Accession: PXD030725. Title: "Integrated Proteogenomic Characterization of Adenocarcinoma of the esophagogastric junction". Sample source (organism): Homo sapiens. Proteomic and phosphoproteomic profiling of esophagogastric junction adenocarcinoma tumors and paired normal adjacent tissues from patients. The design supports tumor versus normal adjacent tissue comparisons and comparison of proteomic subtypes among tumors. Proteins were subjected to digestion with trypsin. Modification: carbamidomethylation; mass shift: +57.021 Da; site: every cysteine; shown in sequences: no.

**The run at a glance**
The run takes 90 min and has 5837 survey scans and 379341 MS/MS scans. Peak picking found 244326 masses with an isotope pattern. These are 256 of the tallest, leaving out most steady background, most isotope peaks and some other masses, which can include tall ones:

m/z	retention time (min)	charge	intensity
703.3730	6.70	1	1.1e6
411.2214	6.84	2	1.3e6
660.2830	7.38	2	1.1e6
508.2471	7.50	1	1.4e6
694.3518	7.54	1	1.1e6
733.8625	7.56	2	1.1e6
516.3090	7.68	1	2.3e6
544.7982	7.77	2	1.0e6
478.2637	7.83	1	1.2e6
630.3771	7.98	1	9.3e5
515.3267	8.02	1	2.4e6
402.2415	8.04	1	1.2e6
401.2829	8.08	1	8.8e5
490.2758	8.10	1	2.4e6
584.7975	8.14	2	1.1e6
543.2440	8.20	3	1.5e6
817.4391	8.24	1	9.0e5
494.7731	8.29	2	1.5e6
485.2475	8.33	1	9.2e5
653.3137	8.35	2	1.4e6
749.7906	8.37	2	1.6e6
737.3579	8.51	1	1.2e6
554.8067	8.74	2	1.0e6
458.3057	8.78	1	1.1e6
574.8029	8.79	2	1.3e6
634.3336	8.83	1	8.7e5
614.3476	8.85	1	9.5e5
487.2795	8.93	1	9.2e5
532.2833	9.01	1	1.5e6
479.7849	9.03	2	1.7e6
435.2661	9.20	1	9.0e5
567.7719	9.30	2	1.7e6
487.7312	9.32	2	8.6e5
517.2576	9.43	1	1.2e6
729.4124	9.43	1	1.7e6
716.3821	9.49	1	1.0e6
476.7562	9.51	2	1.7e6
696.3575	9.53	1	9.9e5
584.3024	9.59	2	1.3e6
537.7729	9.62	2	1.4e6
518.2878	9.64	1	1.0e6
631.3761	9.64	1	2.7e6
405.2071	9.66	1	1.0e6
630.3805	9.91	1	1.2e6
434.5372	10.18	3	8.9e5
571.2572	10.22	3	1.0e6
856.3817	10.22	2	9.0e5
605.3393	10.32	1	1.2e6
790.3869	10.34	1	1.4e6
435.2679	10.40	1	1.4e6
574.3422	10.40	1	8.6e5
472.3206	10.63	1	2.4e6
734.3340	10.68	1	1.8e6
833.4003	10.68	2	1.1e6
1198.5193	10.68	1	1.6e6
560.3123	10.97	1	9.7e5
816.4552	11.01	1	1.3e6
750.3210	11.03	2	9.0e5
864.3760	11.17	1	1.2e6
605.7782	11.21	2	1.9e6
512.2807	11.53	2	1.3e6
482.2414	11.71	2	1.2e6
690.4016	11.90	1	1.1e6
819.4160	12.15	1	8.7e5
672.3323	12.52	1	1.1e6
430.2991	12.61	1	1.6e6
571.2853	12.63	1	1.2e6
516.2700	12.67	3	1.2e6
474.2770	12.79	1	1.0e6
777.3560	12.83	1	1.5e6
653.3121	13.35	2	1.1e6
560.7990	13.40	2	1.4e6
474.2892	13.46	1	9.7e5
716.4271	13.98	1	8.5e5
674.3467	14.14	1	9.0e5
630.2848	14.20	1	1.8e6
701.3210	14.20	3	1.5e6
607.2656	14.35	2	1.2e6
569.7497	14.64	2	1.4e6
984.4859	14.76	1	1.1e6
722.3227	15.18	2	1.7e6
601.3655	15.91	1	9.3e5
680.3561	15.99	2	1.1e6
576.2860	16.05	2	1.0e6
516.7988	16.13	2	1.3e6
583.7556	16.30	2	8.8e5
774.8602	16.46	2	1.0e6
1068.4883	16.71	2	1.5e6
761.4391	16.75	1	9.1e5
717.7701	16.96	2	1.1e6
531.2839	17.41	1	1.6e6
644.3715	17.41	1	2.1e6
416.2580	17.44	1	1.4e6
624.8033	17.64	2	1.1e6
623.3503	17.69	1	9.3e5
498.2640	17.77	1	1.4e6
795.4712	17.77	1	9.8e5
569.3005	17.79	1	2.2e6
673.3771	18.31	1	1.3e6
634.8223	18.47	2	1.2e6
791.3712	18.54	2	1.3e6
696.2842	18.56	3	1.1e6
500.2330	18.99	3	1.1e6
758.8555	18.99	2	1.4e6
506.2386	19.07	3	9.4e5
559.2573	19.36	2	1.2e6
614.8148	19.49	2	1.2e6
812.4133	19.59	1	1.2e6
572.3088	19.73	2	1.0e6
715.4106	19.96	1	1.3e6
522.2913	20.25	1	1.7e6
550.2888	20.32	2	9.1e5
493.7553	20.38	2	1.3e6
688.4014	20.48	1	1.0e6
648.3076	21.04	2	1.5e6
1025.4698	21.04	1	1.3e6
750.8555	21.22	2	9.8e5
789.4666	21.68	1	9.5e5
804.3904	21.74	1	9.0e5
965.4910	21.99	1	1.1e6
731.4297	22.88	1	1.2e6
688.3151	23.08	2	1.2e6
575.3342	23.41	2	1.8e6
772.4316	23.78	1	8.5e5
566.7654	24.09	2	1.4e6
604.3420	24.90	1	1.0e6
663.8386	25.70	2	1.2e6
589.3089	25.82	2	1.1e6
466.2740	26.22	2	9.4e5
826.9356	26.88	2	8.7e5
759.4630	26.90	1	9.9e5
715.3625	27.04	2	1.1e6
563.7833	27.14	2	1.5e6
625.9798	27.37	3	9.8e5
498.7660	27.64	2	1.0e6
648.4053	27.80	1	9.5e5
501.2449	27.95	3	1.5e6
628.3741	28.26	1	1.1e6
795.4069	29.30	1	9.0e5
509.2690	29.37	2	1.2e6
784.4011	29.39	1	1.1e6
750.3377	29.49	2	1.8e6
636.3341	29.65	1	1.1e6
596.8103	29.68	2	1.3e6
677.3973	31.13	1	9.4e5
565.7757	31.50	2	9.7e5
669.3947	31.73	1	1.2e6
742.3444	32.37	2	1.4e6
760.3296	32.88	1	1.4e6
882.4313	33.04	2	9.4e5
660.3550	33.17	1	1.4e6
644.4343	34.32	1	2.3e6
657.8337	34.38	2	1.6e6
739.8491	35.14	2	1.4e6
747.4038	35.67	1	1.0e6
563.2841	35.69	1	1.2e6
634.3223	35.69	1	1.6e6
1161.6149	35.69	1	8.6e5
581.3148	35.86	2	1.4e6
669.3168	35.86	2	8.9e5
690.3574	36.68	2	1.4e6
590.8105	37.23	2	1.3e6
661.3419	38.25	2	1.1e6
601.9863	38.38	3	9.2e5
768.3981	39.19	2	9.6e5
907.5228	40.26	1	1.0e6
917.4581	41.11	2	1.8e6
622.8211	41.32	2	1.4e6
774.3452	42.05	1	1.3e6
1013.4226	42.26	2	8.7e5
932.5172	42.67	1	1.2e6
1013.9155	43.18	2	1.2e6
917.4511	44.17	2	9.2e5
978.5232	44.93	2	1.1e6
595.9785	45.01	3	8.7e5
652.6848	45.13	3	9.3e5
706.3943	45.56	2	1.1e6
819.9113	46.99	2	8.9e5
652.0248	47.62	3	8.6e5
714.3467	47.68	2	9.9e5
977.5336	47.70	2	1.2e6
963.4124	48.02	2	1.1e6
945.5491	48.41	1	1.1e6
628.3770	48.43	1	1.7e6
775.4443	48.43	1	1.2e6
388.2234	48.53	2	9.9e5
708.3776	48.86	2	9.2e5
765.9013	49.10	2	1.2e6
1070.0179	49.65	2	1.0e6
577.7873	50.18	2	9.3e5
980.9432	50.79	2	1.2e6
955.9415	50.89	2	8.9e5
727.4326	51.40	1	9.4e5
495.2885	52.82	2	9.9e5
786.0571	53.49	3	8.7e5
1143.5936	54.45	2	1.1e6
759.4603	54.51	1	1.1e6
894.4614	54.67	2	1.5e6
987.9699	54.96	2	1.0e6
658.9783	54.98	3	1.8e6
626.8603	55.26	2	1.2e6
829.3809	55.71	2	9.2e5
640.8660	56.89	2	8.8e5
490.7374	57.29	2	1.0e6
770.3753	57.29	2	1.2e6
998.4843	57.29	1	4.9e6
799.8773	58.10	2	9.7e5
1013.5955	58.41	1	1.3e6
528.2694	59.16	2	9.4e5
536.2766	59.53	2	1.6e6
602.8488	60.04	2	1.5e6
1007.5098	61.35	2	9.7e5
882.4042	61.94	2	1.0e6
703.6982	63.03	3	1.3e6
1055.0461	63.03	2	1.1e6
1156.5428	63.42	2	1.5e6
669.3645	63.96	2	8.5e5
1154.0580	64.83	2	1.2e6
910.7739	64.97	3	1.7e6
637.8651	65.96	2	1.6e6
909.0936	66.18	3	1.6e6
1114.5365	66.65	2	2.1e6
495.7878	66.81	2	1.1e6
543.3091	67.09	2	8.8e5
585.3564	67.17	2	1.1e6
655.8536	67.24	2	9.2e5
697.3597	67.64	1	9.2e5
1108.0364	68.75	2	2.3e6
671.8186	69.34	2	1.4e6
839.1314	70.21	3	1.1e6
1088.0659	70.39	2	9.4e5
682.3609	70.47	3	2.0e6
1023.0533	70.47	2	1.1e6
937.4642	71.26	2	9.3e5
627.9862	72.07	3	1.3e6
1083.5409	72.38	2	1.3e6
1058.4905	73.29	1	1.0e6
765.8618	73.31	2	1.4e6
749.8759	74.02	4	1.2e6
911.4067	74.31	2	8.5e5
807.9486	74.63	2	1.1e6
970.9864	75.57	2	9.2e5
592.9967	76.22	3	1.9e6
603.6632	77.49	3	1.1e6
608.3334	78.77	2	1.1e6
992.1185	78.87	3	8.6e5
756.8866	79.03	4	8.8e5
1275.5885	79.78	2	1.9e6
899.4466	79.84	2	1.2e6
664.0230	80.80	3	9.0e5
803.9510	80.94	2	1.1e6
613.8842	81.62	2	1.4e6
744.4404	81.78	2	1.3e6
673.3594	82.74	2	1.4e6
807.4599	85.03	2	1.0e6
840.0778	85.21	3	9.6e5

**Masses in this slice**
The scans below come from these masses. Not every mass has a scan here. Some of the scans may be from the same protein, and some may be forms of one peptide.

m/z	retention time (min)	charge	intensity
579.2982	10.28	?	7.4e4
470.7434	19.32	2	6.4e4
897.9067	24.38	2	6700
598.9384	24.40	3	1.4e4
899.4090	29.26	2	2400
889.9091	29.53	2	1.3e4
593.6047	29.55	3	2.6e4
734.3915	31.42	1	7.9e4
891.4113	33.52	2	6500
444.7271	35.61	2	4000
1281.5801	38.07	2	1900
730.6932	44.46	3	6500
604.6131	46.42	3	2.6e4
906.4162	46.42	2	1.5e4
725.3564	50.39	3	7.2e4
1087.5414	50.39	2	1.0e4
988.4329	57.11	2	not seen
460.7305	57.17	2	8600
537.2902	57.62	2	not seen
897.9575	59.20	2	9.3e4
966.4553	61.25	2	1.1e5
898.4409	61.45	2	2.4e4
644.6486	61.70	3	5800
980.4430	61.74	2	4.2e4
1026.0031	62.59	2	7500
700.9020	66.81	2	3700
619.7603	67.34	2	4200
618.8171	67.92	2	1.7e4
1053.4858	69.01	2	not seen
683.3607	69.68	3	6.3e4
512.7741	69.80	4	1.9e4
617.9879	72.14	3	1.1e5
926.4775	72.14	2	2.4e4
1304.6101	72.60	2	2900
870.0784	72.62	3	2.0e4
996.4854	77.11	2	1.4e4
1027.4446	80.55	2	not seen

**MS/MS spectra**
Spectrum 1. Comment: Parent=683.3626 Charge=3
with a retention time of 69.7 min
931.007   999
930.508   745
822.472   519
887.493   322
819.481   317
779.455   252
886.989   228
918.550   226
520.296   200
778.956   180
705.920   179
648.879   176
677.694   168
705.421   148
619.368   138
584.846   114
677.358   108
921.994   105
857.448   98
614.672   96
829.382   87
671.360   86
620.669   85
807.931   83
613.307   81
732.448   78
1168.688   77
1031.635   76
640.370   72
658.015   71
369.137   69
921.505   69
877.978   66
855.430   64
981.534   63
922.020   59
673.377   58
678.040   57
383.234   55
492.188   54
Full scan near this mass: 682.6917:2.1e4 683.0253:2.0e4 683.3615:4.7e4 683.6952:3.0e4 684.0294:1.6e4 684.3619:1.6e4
Proposed sequence: STSESFIQHIVSLVHHVK
Chance of being right: 0.99
Explained peaks: 383.234: y(3) | 492.188: b(5) | 520.296: y(4) | 584.846: y(10)^2+ | 619.368: y(5) | 640.370: y(11)-NH3^2+ | 648.879: y(11)^2+ | 677.358: parent-H2O^3+ | 677.694: parent-NH3^3+ | 705.421: y(12)^2+ | 705.920: y(12)^2+ iso1 | 732.448: y(6) | 778.956: y(13)^2+ | 779.455: y(13)^2+ iso1 | 819.481: y(7) | 822.472: y(14)^2+ | 877.978: y(15)-H2O^2+ | 886.989: y(15)^2+ | 887.493: y(15)^2+ iso1 | 918.550: y(8) | 921.505: y(16)-H2O^2+ | 921.994: y(16)-NH3^2+ | 930.508: y(16)^2+ | 931.007: y(16)^2+ iso1 | 1031.635: y(9) | 1168.688: y(10)

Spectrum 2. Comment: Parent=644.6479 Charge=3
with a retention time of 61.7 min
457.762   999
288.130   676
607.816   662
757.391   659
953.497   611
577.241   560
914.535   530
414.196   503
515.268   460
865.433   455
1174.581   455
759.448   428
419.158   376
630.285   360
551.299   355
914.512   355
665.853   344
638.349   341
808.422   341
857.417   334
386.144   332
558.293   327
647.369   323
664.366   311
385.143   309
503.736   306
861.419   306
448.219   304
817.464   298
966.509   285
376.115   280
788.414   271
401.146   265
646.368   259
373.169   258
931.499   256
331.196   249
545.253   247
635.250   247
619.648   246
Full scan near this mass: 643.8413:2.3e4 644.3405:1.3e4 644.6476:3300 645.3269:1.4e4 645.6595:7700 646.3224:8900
Proposed sequence: AMDTWLNADPHNVVVLH
Chance of being right: 0.90
Explained peaks: 401.146: b(4)-H2O | 414.196: internal LNAD | 419.158: b(4) | 457.762: y(8)^2+ | 607.816: y(11)^2+ | 646.368: internal PHNVVV | 757.391: y(13)^2+ | 817.464: y(7) | 865.433: y(15)^2+ | 914.512: y(8)

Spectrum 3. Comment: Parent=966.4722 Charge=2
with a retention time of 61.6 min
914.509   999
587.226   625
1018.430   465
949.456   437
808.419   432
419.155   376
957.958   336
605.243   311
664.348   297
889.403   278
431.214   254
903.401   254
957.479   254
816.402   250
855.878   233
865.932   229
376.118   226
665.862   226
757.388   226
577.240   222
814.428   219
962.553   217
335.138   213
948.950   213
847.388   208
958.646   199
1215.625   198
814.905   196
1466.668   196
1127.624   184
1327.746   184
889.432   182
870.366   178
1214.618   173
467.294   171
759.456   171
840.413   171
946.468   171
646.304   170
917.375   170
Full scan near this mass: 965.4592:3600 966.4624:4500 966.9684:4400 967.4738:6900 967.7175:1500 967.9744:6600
Same neutral mass as scan 2, at another charge and at about the same time. Shared peaks include scan 2's b(4), y(8) and y(13)^2+.
Proposed sequence: AMDTWLNADPHNVVVLH
Chance of being right: 0.80
Explained peaks: 419.155: b(4) | 467.294: y(4) | 577.240: a(5) | 587.226: b(5)-H2O | 605.243: b(5) | 664.348: y(12)^2+ | 757.388: y(13)^2+ | 903.401: b(8) | 914.509: y(8) | 957.479: parent-H2O^2+ | 957.958: parent-NH3^2+ | 1018.430: b(9) | 1214.618: y(11) | 1215.625: y(11) iso1

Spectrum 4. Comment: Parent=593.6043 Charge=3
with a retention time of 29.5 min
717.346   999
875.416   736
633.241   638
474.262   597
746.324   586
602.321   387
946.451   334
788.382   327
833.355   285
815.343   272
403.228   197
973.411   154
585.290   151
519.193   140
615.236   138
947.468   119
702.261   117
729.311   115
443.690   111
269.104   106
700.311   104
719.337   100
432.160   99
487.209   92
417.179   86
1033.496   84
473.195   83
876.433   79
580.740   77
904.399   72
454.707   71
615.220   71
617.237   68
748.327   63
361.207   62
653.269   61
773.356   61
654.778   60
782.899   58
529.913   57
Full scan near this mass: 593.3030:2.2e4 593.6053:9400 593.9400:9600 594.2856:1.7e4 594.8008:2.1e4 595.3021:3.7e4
Proposed sequence: MHYSNISASADQALDR
Chance of being right: 0.98
Explained peaks: 269.104: b(2) | 403.228: y(3) | 417.179: b(7)^2+ | 432.160: b(3) | 443.690: b(8)-H2O^2+ | 474.262: y(4) | 487.209: b(9)-H2O^2+ | 519.193: b(4) | 580.740: b(11)-NH3^2+ | 585.290: y(5)-NH3 | 602.321: y(5) | 615.236: b(5)-H2O | 633.241: b(5) | 653.269: b(12)^2+ | 700.311: y(6)-NH3 | 717.346: y(6) | 746.324: b(6) | 788.382: y(7) | 815.343: b(7)-H2O | 833.355: b(7) | 875.416: y(8) | 904.399: b(8) | 946.451: y(9) | 973.411: b(9)-H2O | 1033.496: y(10)

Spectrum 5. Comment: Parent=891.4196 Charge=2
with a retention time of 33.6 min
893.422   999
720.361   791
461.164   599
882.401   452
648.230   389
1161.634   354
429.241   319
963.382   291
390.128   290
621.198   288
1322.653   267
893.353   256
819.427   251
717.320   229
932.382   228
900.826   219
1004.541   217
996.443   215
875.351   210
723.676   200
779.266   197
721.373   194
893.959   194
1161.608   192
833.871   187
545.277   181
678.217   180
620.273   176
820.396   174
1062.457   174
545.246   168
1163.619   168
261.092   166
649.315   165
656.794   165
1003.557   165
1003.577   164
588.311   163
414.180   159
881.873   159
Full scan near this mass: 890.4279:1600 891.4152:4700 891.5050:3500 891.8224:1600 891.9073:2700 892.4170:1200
Proposed sequence: MEEACGTIAVYQGPQK
Chance of being right: 0.99
Explained peaks: 261.092: b(2) | 390.128: b(3) | 429.241: y(4) | 461.164: b(4) | 621.198: b(5) | 678.217: b(6) | 720.361: y(6) | 779.266: b(7) | 819.427: y(7) | 882.401: parent-H2O^2+ | 963.382: b(9) | 1003.557: y(9) | 1062.457: b(10) | 1161.634: y(11)

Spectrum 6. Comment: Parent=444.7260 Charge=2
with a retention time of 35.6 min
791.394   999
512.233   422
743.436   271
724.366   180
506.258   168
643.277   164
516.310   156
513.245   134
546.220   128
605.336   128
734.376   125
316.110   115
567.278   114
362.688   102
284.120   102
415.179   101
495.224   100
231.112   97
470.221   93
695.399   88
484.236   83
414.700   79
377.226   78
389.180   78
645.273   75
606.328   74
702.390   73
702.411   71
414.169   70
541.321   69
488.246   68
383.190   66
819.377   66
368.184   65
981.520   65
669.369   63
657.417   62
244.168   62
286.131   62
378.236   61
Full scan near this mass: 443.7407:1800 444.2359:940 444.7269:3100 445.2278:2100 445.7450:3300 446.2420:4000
Proposed sequence: PGEVEMVK
Chance of being right: 0.99
Explained peaks: 284.120: b(3) | 377.226: y(3) | 383.190: b(4) | 415.179: internal GEVE | 484.236: a(5) | 488.246: y(4)-H2O | 506.258: y(4) | 512.233: b(5) | 605.336: y(5) | 643.277: b(6) | 734.376: y(6) | 791.394: y(7)

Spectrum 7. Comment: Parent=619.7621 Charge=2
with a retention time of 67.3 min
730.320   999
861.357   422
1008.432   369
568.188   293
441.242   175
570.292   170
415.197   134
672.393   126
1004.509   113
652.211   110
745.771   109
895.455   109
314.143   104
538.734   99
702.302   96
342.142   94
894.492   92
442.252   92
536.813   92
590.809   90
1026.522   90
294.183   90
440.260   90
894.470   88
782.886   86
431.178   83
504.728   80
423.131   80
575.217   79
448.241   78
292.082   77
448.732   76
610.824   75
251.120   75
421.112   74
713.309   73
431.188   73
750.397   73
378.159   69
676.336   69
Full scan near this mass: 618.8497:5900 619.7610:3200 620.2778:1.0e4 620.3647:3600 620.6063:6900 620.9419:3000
Proposed sequence: ETFMCEFFK
Chance of being right: 0.99
Explained peaks: 294.183: y(2) | 378.159: b(3) | 431.188: y(6)^2+ | 441.242: y(3) | 504.728: y(7)^2+ | 568.188: internal FMCE | 570.292: y(4) | 713.309: y(5)-NH3 | 730.320: y(5) | 861.357: y(6) | 1008.432: y(7)

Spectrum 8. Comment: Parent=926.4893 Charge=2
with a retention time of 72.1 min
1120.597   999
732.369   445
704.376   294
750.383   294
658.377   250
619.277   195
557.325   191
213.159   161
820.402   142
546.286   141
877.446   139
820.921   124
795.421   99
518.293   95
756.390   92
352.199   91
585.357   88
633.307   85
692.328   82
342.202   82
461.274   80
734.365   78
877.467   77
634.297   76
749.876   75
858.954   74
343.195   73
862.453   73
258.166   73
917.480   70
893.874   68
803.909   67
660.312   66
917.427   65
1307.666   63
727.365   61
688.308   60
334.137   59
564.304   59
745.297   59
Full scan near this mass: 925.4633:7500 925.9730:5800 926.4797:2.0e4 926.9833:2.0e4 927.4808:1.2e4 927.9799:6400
Proposed sequence: VLEFGWPDLHTPALEK
Chance of being right: 0.90
Explained peaks: 213.159: b(2) | 334.137: internal EFG | 342.202: b(3) | 518.293: a(5) | 546.286: b(5) | 557.325: y(5) | 658.377: y(6) | 704.376: a(6) | 732.369: b(6) | 795.421: y(7) | 820.402: y(14)^2+ | 917.480: parent-H2O^2+ | 1120.597: y(10)

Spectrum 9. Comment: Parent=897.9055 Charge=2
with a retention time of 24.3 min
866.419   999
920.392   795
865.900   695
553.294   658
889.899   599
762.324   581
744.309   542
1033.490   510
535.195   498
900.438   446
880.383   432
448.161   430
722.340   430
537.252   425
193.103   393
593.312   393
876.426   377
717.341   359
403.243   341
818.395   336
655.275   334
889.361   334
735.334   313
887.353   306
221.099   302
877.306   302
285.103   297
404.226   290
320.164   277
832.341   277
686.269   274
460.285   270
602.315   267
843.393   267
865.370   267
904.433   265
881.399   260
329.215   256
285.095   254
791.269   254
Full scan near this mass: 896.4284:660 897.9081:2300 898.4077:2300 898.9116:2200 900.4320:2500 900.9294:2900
Relative to scan 4, this peptide measures about 16.01 Da heavier. Recurring here: scan 4's y(5), y(6) and y(10). Shifted by that mass: scan 4's b(2) to 285.103, b(3) to 448.161, b(4) to 535.195, b(6) to 762.324, b(8) to 920.392.
Proposed sequence: M[Oxidation]HYSNISASADQALDR
Chance of being right: 0.55
Explained peaks: 285.103: b(2) | 448.161: b(3) | 535.195: b(4) | 602.315: y(5) | 717.341: y(6) | 744.309: b(6)-H2O | 762.324: b(6) | 832.341: b(7)-NH3 | 865.900: parent-CH4SO^2+ | 920.392: b(8) | 1033.490: y(10)

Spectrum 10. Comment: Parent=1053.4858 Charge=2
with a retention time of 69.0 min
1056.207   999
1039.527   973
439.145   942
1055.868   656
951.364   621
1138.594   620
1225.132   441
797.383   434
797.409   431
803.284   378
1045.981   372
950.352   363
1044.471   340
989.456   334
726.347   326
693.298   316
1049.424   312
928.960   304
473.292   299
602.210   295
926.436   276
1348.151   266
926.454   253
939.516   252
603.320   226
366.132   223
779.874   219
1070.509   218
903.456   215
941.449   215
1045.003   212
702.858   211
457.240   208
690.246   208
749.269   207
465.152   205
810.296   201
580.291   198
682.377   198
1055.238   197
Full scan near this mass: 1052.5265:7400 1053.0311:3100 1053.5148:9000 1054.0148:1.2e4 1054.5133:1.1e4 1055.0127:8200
Proposed sequence: EPDDYSNFVIEDSVTTFK
Chance of being right: 0.90
Explained peaks: 366.132: internal DYS | 439.145: b(4)-H2O | 602.210: b(5)-H2O | 682.377: y(6) | 797.409: y(7) | 803.284: b(7)-H2O | 926.454: y(8) | 950.352: b(8)-H2O | 1039.527: y(9) | 1044.471: parent-H2O^2+ | 1049.424: b(9)-H2O | 1138.594: y(10)

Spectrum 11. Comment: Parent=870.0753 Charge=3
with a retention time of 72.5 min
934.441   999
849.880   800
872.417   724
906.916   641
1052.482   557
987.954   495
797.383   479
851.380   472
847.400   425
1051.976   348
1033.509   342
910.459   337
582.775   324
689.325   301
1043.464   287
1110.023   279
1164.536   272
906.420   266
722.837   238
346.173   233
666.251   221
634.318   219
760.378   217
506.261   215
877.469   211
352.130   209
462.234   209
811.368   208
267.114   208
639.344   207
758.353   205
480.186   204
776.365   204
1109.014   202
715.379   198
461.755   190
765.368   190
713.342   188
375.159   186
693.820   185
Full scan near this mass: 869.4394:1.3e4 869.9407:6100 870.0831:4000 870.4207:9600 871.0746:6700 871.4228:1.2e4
Proposed sequence: YTQLQYIGEGAYGMVSSAYDHVR
Chance of being right: 0.90
Explained peaks: 352.130: internal YGM | 375.159: b(3)-H2O | 462.234: internal QYIG | 506.261: b(4) | 582.775: y(10)^2+ | 634.318: b(5) | 689.325: y(5) | 760.378: y(6) | 797.383: b(6) | 847.400: y(7) | 849.880: y(16)^2+ | 906.420: y(17)^2+ | 910.459: b(7) | 934.441: y(8) | 987.954: y(18)^2+ | 1033.509: y(9) | 1043.464: y(19)-NH3^2+ | 1051.976: y(19)^2+ | 1052.482: y(19)^2+ iso1 | 1164.536: y(10)

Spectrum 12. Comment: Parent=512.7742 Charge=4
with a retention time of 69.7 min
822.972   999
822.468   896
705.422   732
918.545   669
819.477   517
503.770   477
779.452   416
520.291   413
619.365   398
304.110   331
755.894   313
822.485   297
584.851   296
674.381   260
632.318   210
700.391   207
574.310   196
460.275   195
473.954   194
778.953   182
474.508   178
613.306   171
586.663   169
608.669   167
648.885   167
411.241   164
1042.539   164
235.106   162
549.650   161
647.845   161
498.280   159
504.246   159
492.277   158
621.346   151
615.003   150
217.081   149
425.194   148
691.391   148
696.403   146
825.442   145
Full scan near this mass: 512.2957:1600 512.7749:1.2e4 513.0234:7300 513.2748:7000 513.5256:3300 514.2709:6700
Same neutral mass as scan 1, at another charge and at about the same time. Shared peaks include scan 1's y(5), y(7), y(8), y(10)^2+, y(11)^2+, y(12)^2+, y(13)^2+ and y(14)^2+.
Proposed sequence: STSESFIQHIVSLVHHVK
Chance of being right: 0.99
Explained peaks: 217.081: internal SE | 235.106: internal SF | 304.110: internal SES | 520.291: y(4) | 584.851: y(10)^2+ | 619.365: y(5) | 648.885: y(11)^2+ | 705.422: y(12)^2+ | 755.894: b(14)-H2O^2+ | 778.953: y(13)^2+ | 819.477: y(7) | 822.468: y(14)^2+ | 822.972: y(14)^2+ iso1 | 918.545: y(8)

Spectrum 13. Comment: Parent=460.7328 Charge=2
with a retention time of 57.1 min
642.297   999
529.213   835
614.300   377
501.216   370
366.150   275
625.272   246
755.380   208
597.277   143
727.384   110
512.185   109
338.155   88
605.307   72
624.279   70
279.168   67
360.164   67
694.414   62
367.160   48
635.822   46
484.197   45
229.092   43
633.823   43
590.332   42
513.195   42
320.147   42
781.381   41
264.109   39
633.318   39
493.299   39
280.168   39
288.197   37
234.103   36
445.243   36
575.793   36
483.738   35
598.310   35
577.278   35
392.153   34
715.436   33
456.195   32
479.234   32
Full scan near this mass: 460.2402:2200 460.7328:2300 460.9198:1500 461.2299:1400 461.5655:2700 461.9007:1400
Proposed sequence: HGGNYLLF
Chance of being right: 0.95
Explained peaks: 229.092: internal GGN | 279.168: y(2) | 338.155: a(4) | 366.150: b(4) | 392.153: internal GGNY | 501.216: a(5) | 512.185: b(5)-NH3 | 529.213: b(5) | 614.300: a(6) | 625.272: b(6)-NH3 | 642.297: b(6) | 727.384: a(7) | 755.380: b(7)

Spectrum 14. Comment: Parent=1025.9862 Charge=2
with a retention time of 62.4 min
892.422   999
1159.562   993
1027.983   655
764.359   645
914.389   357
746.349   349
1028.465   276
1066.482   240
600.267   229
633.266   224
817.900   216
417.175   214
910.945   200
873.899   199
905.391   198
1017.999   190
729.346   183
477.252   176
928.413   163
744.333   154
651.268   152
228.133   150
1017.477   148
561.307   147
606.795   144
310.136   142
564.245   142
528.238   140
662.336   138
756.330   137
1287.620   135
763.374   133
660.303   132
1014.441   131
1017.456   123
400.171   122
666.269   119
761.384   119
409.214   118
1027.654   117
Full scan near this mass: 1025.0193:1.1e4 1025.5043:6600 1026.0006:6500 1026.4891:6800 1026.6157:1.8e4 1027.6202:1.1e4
Proposed sequence: ETWFSLQPVDSNSEVQGK
Chance of being right: 0.90
Explained peaks: 228.133: internal VQ | 417.175: b(3) | 564.245: b(4) | 600.267: internal PVDSNS | 633.266: b(5)-H2O | 651.268: b(5) | 746.349: b(6)-H2O | 761.384: y(7) | 764.359: b(6) | 817.900: y(15)^2+ | 892.422: b(7) | 910.945: y(16)^2+ | 1017.477: parent-NH3^2+ | 1159.562: y(11) | 1287.620: y(12)

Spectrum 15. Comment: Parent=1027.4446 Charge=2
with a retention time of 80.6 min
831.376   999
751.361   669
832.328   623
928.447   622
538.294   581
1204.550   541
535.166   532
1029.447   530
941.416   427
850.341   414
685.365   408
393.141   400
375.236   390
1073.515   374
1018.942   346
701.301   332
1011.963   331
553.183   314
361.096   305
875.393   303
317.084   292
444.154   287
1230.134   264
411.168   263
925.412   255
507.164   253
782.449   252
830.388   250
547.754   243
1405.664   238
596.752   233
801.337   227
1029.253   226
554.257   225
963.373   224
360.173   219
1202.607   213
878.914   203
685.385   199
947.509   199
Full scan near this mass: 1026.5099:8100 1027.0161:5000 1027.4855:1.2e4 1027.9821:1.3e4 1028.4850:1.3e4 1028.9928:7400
Proposed sequence: SSMSCPTVMCDIFYSLR
Chance of being right: 0.90
Explained peaks: 375.236: y(3) | 393.141: b(4) | 535.166: b(5)-H2O | 538.294: y(4) | 553.183: b(5) | 685.365: y(5) | 751.361: y(12)^2+ | 831.376: y(13)^2+ | 832.328: b(8)-H2O | 850.341: b(8) | 963.373: b(9)-H2O | 1018.942: parent-NH3^2+ | 1073.515: y(8) | 1204.550: y(9)

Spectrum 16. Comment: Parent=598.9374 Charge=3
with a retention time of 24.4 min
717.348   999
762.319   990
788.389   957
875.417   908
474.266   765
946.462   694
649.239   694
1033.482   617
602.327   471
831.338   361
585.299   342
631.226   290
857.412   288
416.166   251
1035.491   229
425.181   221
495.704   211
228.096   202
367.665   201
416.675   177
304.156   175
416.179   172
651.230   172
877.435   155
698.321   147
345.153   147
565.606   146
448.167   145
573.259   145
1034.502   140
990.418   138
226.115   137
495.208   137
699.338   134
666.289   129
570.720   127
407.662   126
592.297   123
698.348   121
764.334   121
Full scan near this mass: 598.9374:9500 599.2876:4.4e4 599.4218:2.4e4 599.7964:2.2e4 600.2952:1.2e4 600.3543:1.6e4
Relative to scan 4, the neutral mass is about 16.00 Da heavier. Shared peaks include scan 4's y(4), y(5), y(6), y(7), y(8), y(9) and y(10). Moved by the same mass, divided by the ion's charge: scan 4's b(3) to 448.167, b(5) to 649.239, b(6) to 762.319, b(7)^2+ to 425.181.
Proposed sequence: M[Oxidation]HYSNISASADQALDR
Chance of being right: 0.98
Explained peaks: 416.179: b(7)-H2O^2+ | 416.675: b(7)-NH3^2+ | 425.181: b(7)^2+ | 448.167: b(3) | 474.266: y(4) | 495.208: b(9)-H2O^2+ | 495.704: b(9)-NH3^2+ | 585.299: y(5)-NH3 | 602.327: y(5) | 631.226: b(5)-H2O | 649.239: b(5) | 698.321: b(6)-CH4SO | 699.338: y(6)-H2O | 717.348: y(6) | 762.319: b(6) | 788.389: y(7) | 831.338: b(7)-H2O | 857.412: y(8)-H2O | 875.417: y(8) | 946.462: y(9) | 990.418: b(9)-NH3 | 1033.482: y(10)

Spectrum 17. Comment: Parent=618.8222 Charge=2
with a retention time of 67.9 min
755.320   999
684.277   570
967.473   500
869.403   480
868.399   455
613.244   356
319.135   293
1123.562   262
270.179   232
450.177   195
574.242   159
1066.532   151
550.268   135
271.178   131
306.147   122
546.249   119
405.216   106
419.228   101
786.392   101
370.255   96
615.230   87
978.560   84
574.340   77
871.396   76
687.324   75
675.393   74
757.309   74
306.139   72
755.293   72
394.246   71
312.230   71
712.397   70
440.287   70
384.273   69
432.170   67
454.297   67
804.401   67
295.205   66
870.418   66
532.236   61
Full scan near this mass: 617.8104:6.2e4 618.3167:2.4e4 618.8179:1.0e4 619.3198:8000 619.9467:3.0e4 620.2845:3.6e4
Proposed sequence: IGVVIAAYMHY
Chance of being right: 0.99
Explained peaks: 270.179: b(3) | 319.135: y(2) | 419.228: internal IAAY | 432.170: y(3)-H2O | 450.177: y(3) | 613.244: y(4) | 684.277: y(5) | 755.320: y(6) | 868.399: y(7) | 869.403: y(7) iso1 | 967.473: y(8) | 1066.532: y(9) | 1123.562: y(10)

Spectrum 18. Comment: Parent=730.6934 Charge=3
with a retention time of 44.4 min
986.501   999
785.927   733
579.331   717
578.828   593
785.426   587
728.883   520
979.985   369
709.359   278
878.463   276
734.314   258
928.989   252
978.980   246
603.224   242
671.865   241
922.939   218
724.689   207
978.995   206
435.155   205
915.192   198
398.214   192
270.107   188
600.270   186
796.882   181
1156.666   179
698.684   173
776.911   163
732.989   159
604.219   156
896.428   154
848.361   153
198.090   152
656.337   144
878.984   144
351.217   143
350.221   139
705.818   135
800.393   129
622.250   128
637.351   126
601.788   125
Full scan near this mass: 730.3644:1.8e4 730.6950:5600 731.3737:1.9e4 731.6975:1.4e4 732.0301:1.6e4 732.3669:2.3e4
Proposed sequence: AM[Oxidation]DTWLNADPHNVVVLHNK
Chance of being right: 0.90
Explained peaks: 270.107: b(3)-CH4SO | 398.214: y(3) | 435.155: b(4) | 578.828: y(10)^2+ | 579.331: y(10)^2+ iso1 | 603.224: b(5)-H2O | 671.865: y(12)^2+ | 709.359: parent-CH4SO^3+ | 724.689: parent-H2O^3+ | 728.883: y(13)^2+ | 734.314: b(6) | 776.911: y(14)-NH3^2+ | 785.426: y(14)^2+ | 785.927: y(14)^2+ iso1 | 848.361: b(7) | 878.463: y(15)^2+ | 928.989: y(16)^2+ | 986.501: y(17)^2+ | 1156.666: y(10)

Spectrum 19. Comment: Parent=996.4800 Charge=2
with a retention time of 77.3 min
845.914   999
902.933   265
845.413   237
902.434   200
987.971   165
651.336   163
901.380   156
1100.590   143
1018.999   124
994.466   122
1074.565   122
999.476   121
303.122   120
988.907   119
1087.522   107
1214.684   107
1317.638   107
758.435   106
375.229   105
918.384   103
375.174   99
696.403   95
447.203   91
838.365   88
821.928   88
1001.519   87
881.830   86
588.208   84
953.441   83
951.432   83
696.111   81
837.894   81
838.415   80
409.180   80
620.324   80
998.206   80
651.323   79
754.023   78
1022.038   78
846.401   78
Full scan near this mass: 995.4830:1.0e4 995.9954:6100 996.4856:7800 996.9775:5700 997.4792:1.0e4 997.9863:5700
Proposed sequence: TSNPQFNEIFYFEVTR
Chance of being right: 0.90
Explained peaks: 303.122: b(3) | 375.229: y(3) | 651.336: y(5) | 845.413: y(13)^2+ | 901.380: b(8)-NH3 | 902.434: y(14)^2+ | 902.933: y(14)^2+ iso1 | 918.384: b(8) | 987.971: parent-NH3^2+ | 1074.565: y(8) | 1317.638: y(10)

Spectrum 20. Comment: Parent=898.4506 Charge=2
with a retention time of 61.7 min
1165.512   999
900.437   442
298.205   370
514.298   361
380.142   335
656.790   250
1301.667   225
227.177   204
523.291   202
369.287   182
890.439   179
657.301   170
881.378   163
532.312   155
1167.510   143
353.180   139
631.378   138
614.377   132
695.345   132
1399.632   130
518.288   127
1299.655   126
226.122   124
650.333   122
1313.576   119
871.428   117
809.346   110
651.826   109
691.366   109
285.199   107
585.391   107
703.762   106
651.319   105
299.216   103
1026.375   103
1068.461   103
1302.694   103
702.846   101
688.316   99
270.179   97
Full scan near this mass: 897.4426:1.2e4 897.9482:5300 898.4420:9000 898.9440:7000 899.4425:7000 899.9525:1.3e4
Proposed sequence: IIAVSFPSTAN[Deamidated]EENFR
Chance of being right: 0.55
Next best: IIAVSFPSTANEEN[Deamidated]FR - 0.20
Same sequence; the site is what is uncertain.
Explained peaks (top candidate): 227.177: b(2) | 631.378: b(6) | 656.790: y(11)^2+ | 809.346: y(6) | 1068.461: y(9) | 1165.512: y(10) | 1399.632: y(12)

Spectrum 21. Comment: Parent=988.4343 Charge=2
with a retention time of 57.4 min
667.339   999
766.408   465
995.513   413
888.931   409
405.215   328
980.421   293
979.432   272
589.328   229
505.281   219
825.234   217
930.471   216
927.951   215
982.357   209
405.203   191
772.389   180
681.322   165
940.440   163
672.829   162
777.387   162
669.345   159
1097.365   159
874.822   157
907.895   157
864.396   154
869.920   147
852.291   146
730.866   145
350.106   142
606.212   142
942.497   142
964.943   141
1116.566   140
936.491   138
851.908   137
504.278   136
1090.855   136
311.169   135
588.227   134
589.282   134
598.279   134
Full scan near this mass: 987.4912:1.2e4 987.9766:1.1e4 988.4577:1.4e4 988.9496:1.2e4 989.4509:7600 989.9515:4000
Proposed sequence: TM[Oxidation]EDSCELDLVYVTER
Chance of being right: 0.90
Explained peaks: 405.203: y(3) | 504.278: y(4) | 667.339: y(5) | 766.408: y(6) | 864.396: y(14)^2+ | 979.432: parent-H2O^2+ | 982.357: b(8) | 1097.365: b(9)

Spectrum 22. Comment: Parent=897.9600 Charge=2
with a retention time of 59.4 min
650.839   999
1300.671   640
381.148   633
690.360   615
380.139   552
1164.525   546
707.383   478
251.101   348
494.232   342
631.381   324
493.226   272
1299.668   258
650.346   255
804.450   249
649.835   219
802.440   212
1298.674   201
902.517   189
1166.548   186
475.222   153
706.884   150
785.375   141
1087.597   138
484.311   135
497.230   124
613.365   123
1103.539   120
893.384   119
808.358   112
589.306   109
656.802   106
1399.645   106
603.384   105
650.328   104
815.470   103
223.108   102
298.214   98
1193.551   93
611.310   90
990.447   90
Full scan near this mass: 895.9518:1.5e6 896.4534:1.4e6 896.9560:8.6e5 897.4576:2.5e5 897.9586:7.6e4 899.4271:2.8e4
Proposed sequence: IIAVSFPSTANEENFR
Chance of being right: 0.90
Explained peaks: 298.214: b(3) | 484.311: b(5) | 603.384: a(6) | 613.365: b(6)-H2O | 631.381: b(6) | 808.358: y(6) | 815.470: b(8) | 1164.525: y(10)

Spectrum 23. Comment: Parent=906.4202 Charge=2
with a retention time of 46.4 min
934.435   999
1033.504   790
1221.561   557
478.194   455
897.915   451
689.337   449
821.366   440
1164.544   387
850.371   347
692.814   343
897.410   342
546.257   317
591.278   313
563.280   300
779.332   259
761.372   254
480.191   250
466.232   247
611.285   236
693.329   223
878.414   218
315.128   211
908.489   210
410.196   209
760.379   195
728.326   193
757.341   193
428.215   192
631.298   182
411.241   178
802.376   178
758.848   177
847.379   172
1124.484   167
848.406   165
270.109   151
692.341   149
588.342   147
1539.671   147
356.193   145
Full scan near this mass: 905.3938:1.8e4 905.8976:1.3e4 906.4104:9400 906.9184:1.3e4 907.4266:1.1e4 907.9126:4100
Relative to scan 11, this peptide measures about 796.38 Da lighter. The peaks in common include scan 11's y(5), y(6), y(8), y(9) and y(10).
Proposed sequence: IGEGAYGMVSSAYDHVR
Chance of being right: 0.99
Explained peaks: 315.128: internal GEGA | 410.196: b(5)-H2O | 411.241: y(3) | 428.215: b(5) | 563.280: a(6) | 591.278: b(6) | 611.285: y(11)^2+ | 689.337: y(5) | 692.814: y(12)^2+ | 728.326: y(13)^2+ | 760.379: y(6) | 779.332: b(8) | 821.366: y(15)^2+ | 878.414: b(9) | 897.410: parent-H2O^2+ | 897.915: parent-NH3^2+ | 934.435: y(8) | 1033.504: y(9) | 1164.544: y(10) | 1221.561: y(11)

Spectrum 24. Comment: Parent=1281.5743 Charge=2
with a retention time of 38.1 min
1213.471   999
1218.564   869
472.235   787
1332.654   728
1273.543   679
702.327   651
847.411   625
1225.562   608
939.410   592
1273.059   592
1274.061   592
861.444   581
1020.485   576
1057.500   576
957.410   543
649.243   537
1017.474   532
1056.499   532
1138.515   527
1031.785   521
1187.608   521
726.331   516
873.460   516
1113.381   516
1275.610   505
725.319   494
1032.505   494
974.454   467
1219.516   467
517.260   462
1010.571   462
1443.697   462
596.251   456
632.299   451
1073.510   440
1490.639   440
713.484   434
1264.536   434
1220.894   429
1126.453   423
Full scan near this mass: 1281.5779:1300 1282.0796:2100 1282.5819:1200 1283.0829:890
Proposed sequence: TSTNLNSQQVIYSDNN[Deamidated]GYQMQR
Chance of being right: 0.45
Next best: TSTNLNSQQVIYSDN[Deamidated]NGYQMQR - 0.10
Same sequence; the site is what is uncertain.
Explained peaks (top candidate): 517.260: b(5) | 957.410: b(9)-NH3 | 974.454: b(9) | 1056.499: b(10)-NH3 | 1057.500: b(10)-NH3 iso1 | 1073.510: b(10) | 1126.453: y(9) | 1213.471: y(10) | 1273.059: parent-NH3^2+ | 1332.654: b(12)-NH3

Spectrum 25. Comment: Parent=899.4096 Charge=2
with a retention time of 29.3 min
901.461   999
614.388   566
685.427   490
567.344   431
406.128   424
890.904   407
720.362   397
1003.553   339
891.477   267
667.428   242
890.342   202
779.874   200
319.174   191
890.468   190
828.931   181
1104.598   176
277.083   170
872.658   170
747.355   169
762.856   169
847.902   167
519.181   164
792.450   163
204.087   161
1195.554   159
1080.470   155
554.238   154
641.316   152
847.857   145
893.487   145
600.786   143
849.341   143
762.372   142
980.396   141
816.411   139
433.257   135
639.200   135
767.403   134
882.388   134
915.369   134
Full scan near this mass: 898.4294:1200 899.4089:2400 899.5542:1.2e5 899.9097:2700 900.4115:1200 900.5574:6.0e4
Proposed sequence: M[Oxidation]EEACGTIAVYQGPQK
Chance of being right: 0.90
Explained peaks: 277.083: b(2) | 406.128: b(3) | 720.362: y(6) | 890.342: b(8)-H2O | 890.468: y(8) | 890.904: parent-NH3^2+ | 1003.553: y(9) | 1104.598: y(10)

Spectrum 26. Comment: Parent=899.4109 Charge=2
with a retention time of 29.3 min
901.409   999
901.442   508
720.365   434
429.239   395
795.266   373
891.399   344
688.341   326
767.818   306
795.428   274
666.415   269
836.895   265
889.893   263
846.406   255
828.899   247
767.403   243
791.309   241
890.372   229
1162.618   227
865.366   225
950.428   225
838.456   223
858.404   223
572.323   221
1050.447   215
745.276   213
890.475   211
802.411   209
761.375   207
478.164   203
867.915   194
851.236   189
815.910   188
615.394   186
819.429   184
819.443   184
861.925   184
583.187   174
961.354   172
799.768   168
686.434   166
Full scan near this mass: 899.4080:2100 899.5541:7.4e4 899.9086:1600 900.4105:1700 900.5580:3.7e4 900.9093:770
Against scan 5, this peptide measures about 15.98 Da heavier. Shared peaks include that scan's y(4), y(6) and y(7). Shifted by that mass: scan 5's b(7) to 795.266.
Proposed sequence: M[Oxidation]EEACGTIAVYQGPQK
Chance of being right: 0.90
Explained peaks: 429.239: y(4) | 572.323: y(11)-H2O^2+ | 688.341: y(13)-NH3^2+ | 720.365: y(6) | 761.375: y(14)^2+ | 795.266: b(7) | 802.411: y(7)-NH3 | 819.443: y(7) | 890.475: y(8)

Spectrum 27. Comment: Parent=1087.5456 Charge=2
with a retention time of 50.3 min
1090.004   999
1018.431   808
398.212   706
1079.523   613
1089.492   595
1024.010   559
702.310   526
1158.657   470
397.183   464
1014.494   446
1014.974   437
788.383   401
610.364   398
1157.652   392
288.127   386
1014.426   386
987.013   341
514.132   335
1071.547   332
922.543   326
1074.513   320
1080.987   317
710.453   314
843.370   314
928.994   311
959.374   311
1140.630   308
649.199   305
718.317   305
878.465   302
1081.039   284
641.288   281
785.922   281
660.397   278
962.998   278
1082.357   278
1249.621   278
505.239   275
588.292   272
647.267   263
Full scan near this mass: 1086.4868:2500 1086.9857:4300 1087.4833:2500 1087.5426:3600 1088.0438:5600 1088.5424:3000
Relative to scan 18, the neutral mass is about 15.98 Da lighter. Shared peaks include that scan's y(3), y(15)^2+ and y(16)^2+. Shifted by that mass: scan 18's b(6) to 718.317.
Proposed sequence: AMDTWLNADPHNVVVLHNK
Chance of being right: 0.90
Explained peaks: 398.212: y(3) | 610.364: y(5) | 718.317: b(6) | 878.465: y(15)^2+ | 922.543: y(8) | 928.994: y(16)^2+ | 1014.494: b(18)^2+ | 1018.431: b(9)

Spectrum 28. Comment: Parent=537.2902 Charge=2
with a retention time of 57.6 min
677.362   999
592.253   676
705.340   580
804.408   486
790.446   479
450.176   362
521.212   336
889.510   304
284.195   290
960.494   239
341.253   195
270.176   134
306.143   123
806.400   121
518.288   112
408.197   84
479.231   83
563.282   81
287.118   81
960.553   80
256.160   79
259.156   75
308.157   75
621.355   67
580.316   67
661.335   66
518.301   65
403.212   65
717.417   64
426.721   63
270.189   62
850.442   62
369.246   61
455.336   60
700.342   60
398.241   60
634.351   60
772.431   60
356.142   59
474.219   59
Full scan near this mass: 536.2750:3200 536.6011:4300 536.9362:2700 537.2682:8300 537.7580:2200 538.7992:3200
Against scan 17, the neutral mass is about 163.06 Da lighter. Shifted by that mass: that scan's y(3) to 287.118 (y(2) here), y(4) to 450.176 (y(3) here), y(5) to 521.212 (y(4) here), y(6) to 592.253 (y(5) here), y(7) to 705.340 (y(6) here).
Proposed sequence: IGVVIAAYMH
Chance of being right: 0.99
Explained peaks: 284.195: internal VIA | 287.118: y(2) | 306.143: internal AAY | 341.253: a(4) | 369.246: b(4) | 450.176: y(3) | 521.212: y(4) | 592.253: y(5) | 705.340: y(6) | 804.408: y(7) | 960.494: y(9)

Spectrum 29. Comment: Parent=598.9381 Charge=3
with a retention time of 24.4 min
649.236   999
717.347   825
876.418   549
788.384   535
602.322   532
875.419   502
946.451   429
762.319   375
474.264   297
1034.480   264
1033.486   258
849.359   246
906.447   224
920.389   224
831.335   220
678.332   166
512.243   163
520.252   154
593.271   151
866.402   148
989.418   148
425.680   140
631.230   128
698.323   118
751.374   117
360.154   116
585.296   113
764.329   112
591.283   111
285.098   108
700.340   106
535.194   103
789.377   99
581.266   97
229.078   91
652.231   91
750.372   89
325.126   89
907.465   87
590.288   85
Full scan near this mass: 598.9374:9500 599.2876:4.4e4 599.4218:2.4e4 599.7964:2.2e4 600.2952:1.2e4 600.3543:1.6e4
Same precursor as scan 16 and at about the same time. Shared peaks include that scan's b(6), y(4), y(5), y(6), y(7), y(8), y(9) and y(10).
Proposed sequence: M[Oxidation]HYSNISASADQALDR
Chance of being right: 0.95
Explained peaks: 285.098: b(2) | 325.126: b(5)^2+ | 474.264: y(4) | 535.194: b(4) | 585.296: y(5)-NH3 | 602.322: y(5) | 631.230: b(5)-H2O | 649.236: b(5) | 698.323: b(6)-CH4SO | 717.347: y(6) | 762.319: b(6) | 788.384: y(7) | 831.335: b(7)-H2O | 849.359: b(7) | 875.419: y(8) | 876.418: y(8) iso1 | 920.389: b(8) | 946.451: y(9) | 989.418: b(9)-H2O | 1033.486: y(10)

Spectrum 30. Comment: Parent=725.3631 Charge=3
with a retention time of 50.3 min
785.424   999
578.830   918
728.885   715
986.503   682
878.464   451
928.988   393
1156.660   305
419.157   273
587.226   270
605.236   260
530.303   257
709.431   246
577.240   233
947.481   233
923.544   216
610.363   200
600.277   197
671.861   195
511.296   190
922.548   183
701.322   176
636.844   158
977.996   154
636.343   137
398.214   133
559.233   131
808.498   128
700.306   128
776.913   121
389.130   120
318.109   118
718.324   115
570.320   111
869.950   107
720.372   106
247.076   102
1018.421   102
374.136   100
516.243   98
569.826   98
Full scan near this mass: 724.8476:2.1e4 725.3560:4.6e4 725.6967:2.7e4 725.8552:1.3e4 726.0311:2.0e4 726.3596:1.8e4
The same neutral mass as scan 27, at another charge and at about the same time. The peaks in common include that scan's b(6), b(9), y(3), y(5), y(8), y(15)^2+ and y(16)^2+.
Proposed sequence: AMDTWLNADPHNVVVLHNK
Chance of being right: 0.99
Explained peaks: 318.109: b(3) | 398.214: y(3) | 419.157: b(4) | 511.296: y(4) | 516.243: internal DTWL | 530.303: y(9)^2+ | 570.320: y(10)-NH3^2+ | 577.240: a(5) | 578.830: y(10)^2+ | 587.226: b(5)-H2O | 605.236: b(5) | 610.363: y(5) | 636.343: y(11)^2+ | 636.844: y(11)^2+ iso1 | 671.861: y(12)^2+ | 700.306: b(6)-H2O | 709.431: y(6) | 718.324: b(6) | 720.372: y(13)-NH3^2+ | 728.885: y(13)^2+ | 776.913: y(14)-NH3^2+ | 785.424: y(14)^2+ | 808.498: y(7) | 869.950: y(15)-NH3^2+ | 878.464: y(15)^2+ | 922.548: y(8) | 928.988: y(16)^2+ | 977.996: y(17)-NH3^2+ | 986.503: y(17)^2+ | 1018.421: b(9) | 1156.660: y(10)

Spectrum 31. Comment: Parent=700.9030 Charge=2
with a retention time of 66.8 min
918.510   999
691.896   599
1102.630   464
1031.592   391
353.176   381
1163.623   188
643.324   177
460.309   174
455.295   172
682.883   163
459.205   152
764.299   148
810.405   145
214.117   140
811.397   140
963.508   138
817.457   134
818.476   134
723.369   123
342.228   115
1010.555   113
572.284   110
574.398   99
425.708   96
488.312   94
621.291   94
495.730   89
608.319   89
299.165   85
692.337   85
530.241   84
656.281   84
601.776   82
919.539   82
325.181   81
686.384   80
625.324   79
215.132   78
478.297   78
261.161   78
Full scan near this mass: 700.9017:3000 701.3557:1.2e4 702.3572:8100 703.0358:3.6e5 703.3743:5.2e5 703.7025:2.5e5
Proposed sequence: QGLAITDEILLSK
Chance of being right: 0.90
Explained peaks: 353.176: b(4)-NH3 | 459.205: internal ITDE | 460.309: y(4) | 691.896: parent-H2O^2+ | 817.457: y(7) | 918.510: y(8) | 1031.592: y(9) | 1102.630: y(10)

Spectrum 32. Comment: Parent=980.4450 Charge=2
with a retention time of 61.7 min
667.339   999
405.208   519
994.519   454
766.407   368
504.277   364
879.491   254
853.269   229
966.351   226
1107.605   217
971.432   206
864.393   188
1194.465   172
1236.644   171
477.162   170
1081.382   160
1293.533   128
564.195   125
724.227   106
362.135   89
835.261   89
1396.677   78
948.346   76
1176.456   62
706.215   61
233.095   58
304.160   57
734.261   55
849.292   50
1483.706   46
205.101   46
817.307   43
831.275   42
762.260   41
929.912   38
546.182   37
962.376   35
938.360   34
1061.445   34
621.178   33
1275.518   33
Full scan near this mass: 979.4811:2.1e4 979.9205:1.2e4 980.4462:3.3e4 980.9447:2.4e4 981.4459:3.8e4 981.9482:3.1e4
Compared with scan 21, the neutral mass is about 15.98 Da lighter. The peaks in common include scan 21's y(3), y(4), y(5), y(6) and y(14)^2+. Moved by the same mass: that scan's b(9) to 1081.382.
Proposed sequence: TMEDSCELDLVYVTER
Chance of being right: 0.99
Explained peaks: 205.101: a(2) | 233.095: b(2) | 304.160: y(2) | 362.135: b(3) | 405.208: y(3) | 477.162: b(4) | 504.277: y(4) | 546.182: b(5)-H2O | 564.195: b(5) | 667.339: y(5) | 706.215: b(6)-H2O | 724.227: b(6) | 766.407: y(6) | 835.261: b(7)-H2O | 853.269: b(7) | 864.393: y(14)^2+ | 879.491: y(7) | 929.912: y(15)^2+ | 938.360: a(8) | 948.346: b(8)-H2O | 966.351: b(8) | 971.432: parent-H2O^2+ | 994.519: y(8) | 1081.382: b(9) | 1107.605: y(9) | 1176.456: b(10)-H2O | 1194.465: b(10) | 1236.644: y(10) | 1275.518: b(11)-H2O | 1293.533: b(11) | 1396.677: y(11) | 1483.706: y(12)

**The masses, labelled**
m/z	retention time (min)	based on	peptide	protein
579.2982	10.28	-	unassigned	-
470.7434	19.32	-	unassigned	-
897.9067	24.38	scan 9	M[Oxidation]HYSNISASADQALDR (uncertain)	TNS1, if the peptide is right
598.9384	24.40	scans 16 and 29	M[Oxidation]HYSNISASADQALDR	TNS1
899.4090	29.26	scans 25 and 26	M[Oxidation]EEACGTIAVYQGPQK	RASA2
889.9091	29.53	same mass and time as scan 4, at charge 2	MHYSNISASADQALDR	TNS1
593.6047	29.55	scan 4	MHYSNISASADQALDR	TNS1
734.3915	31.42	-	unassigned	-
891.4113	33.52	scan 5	MEEACGTIAVYQGPQK	RASA2
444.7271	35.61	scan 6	PGEVEMVK	MAPK3
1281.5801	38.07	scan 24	TSTNLNSQQVIYSDNN[Deamidated]GYQMQR (only a guess)	MAN2B2, if the peptide is right
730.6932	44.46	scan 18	AM[Oxidation]DTWLNADPHNVVVLHNK	TNS1
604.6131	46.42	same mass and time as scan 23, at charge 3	IGEGAYGMVSSAYDHVR	MAPK3
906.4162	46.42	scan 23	IGEGAYGMVSSAYDHVR	MAPK3
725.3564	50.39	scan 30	AMDTWLNADPHNVVVLHNK	TNS1
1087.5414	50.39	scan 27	AMDTWLNADPHNVVVLHNK	TNS1
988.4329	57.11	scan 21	TM[Oxidation]EDSCELDLVYVTER	TNS1
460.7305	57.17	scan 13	HGGNYLLF	TNS1
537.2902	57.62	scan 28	IGVVIAAYMH	TNS1
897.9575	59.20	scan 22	IIAVSFPSTANEENFR	TNS1
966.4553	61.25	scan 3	AMDTWLNADPHNVVVLH (uncertain)	TNS1, if the peptide is right
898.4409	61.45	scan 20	IIAVSFPSTAN[Deamidated]EENFR (uncertain)	TNS1, if the peptide is right
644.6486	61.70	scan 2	AMDTWLNADPHNVVVLH	TNS1
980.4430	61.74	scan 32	TMEDSCELDLVYVTER	TNS1
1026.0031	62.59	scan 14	ETWFSLQPVDSNSEVQGK	RASA2
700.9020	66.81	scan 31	QGLAITDEILLSK	PAPOLA
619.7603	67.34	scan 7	ETFMCEFFK	RASA2
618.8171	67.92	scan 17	IGVVIAAYMHY	TNS1
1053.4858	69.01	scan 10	EPDDYSNFVIEDSVTTFK	RASA2
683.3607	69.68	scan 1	STSESFIQHIVSLVHHVK	BCLAF1
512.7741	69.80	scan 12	STSESFIQHIVSLVHHVK	BCLAF1
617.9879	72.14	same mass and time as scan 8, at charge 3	VLEFGWPDLHTPALEK	TNS1
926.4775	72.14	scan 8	VLEFGWPDLHTPALEK	TNS1
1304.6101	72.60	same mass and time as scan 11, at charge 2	YTQLQYIGEGAYGMVSSAYDHVR	MAPK3
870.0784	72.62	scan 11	YTQLQYIGEGAYGMVSSAYDHVR	MAPK3
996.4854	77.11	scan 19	TSNPQFNEIFYFEVTR	RASA2
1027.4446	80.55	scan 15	SSMSCPTVMCDIFYSLR	RASA2

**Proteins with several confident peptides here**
- Scans 2, 4, 8, 13, 16, 17, 18, 21, 22, 27, 28, 29, 30 and 32: 9 peptides of Tensin-1 (TNS1, Q9HBL0). These scans cover residues 131-162, 176-183, 199-214, 221-239 and 245-268 of its 1839 residues. Scans 3, 9 and 20 may belong here too.
- Scans 5, 7, 10, 14, 15, 19, 25 and 26: 6 peptides of Ras GTPase-activating protein 2 (RASA2, Q15283). These scans cover residues 135-152, 216-231, 470-486, 563-571 and 776-809 of its 850 residues.
- Scans 6, 11 and 23: 3 peptides of Mitogen-activated protein kinase 3 (MAPK3, P27361). These scans cover residues 25-32 and 42-64 of its 379 residues.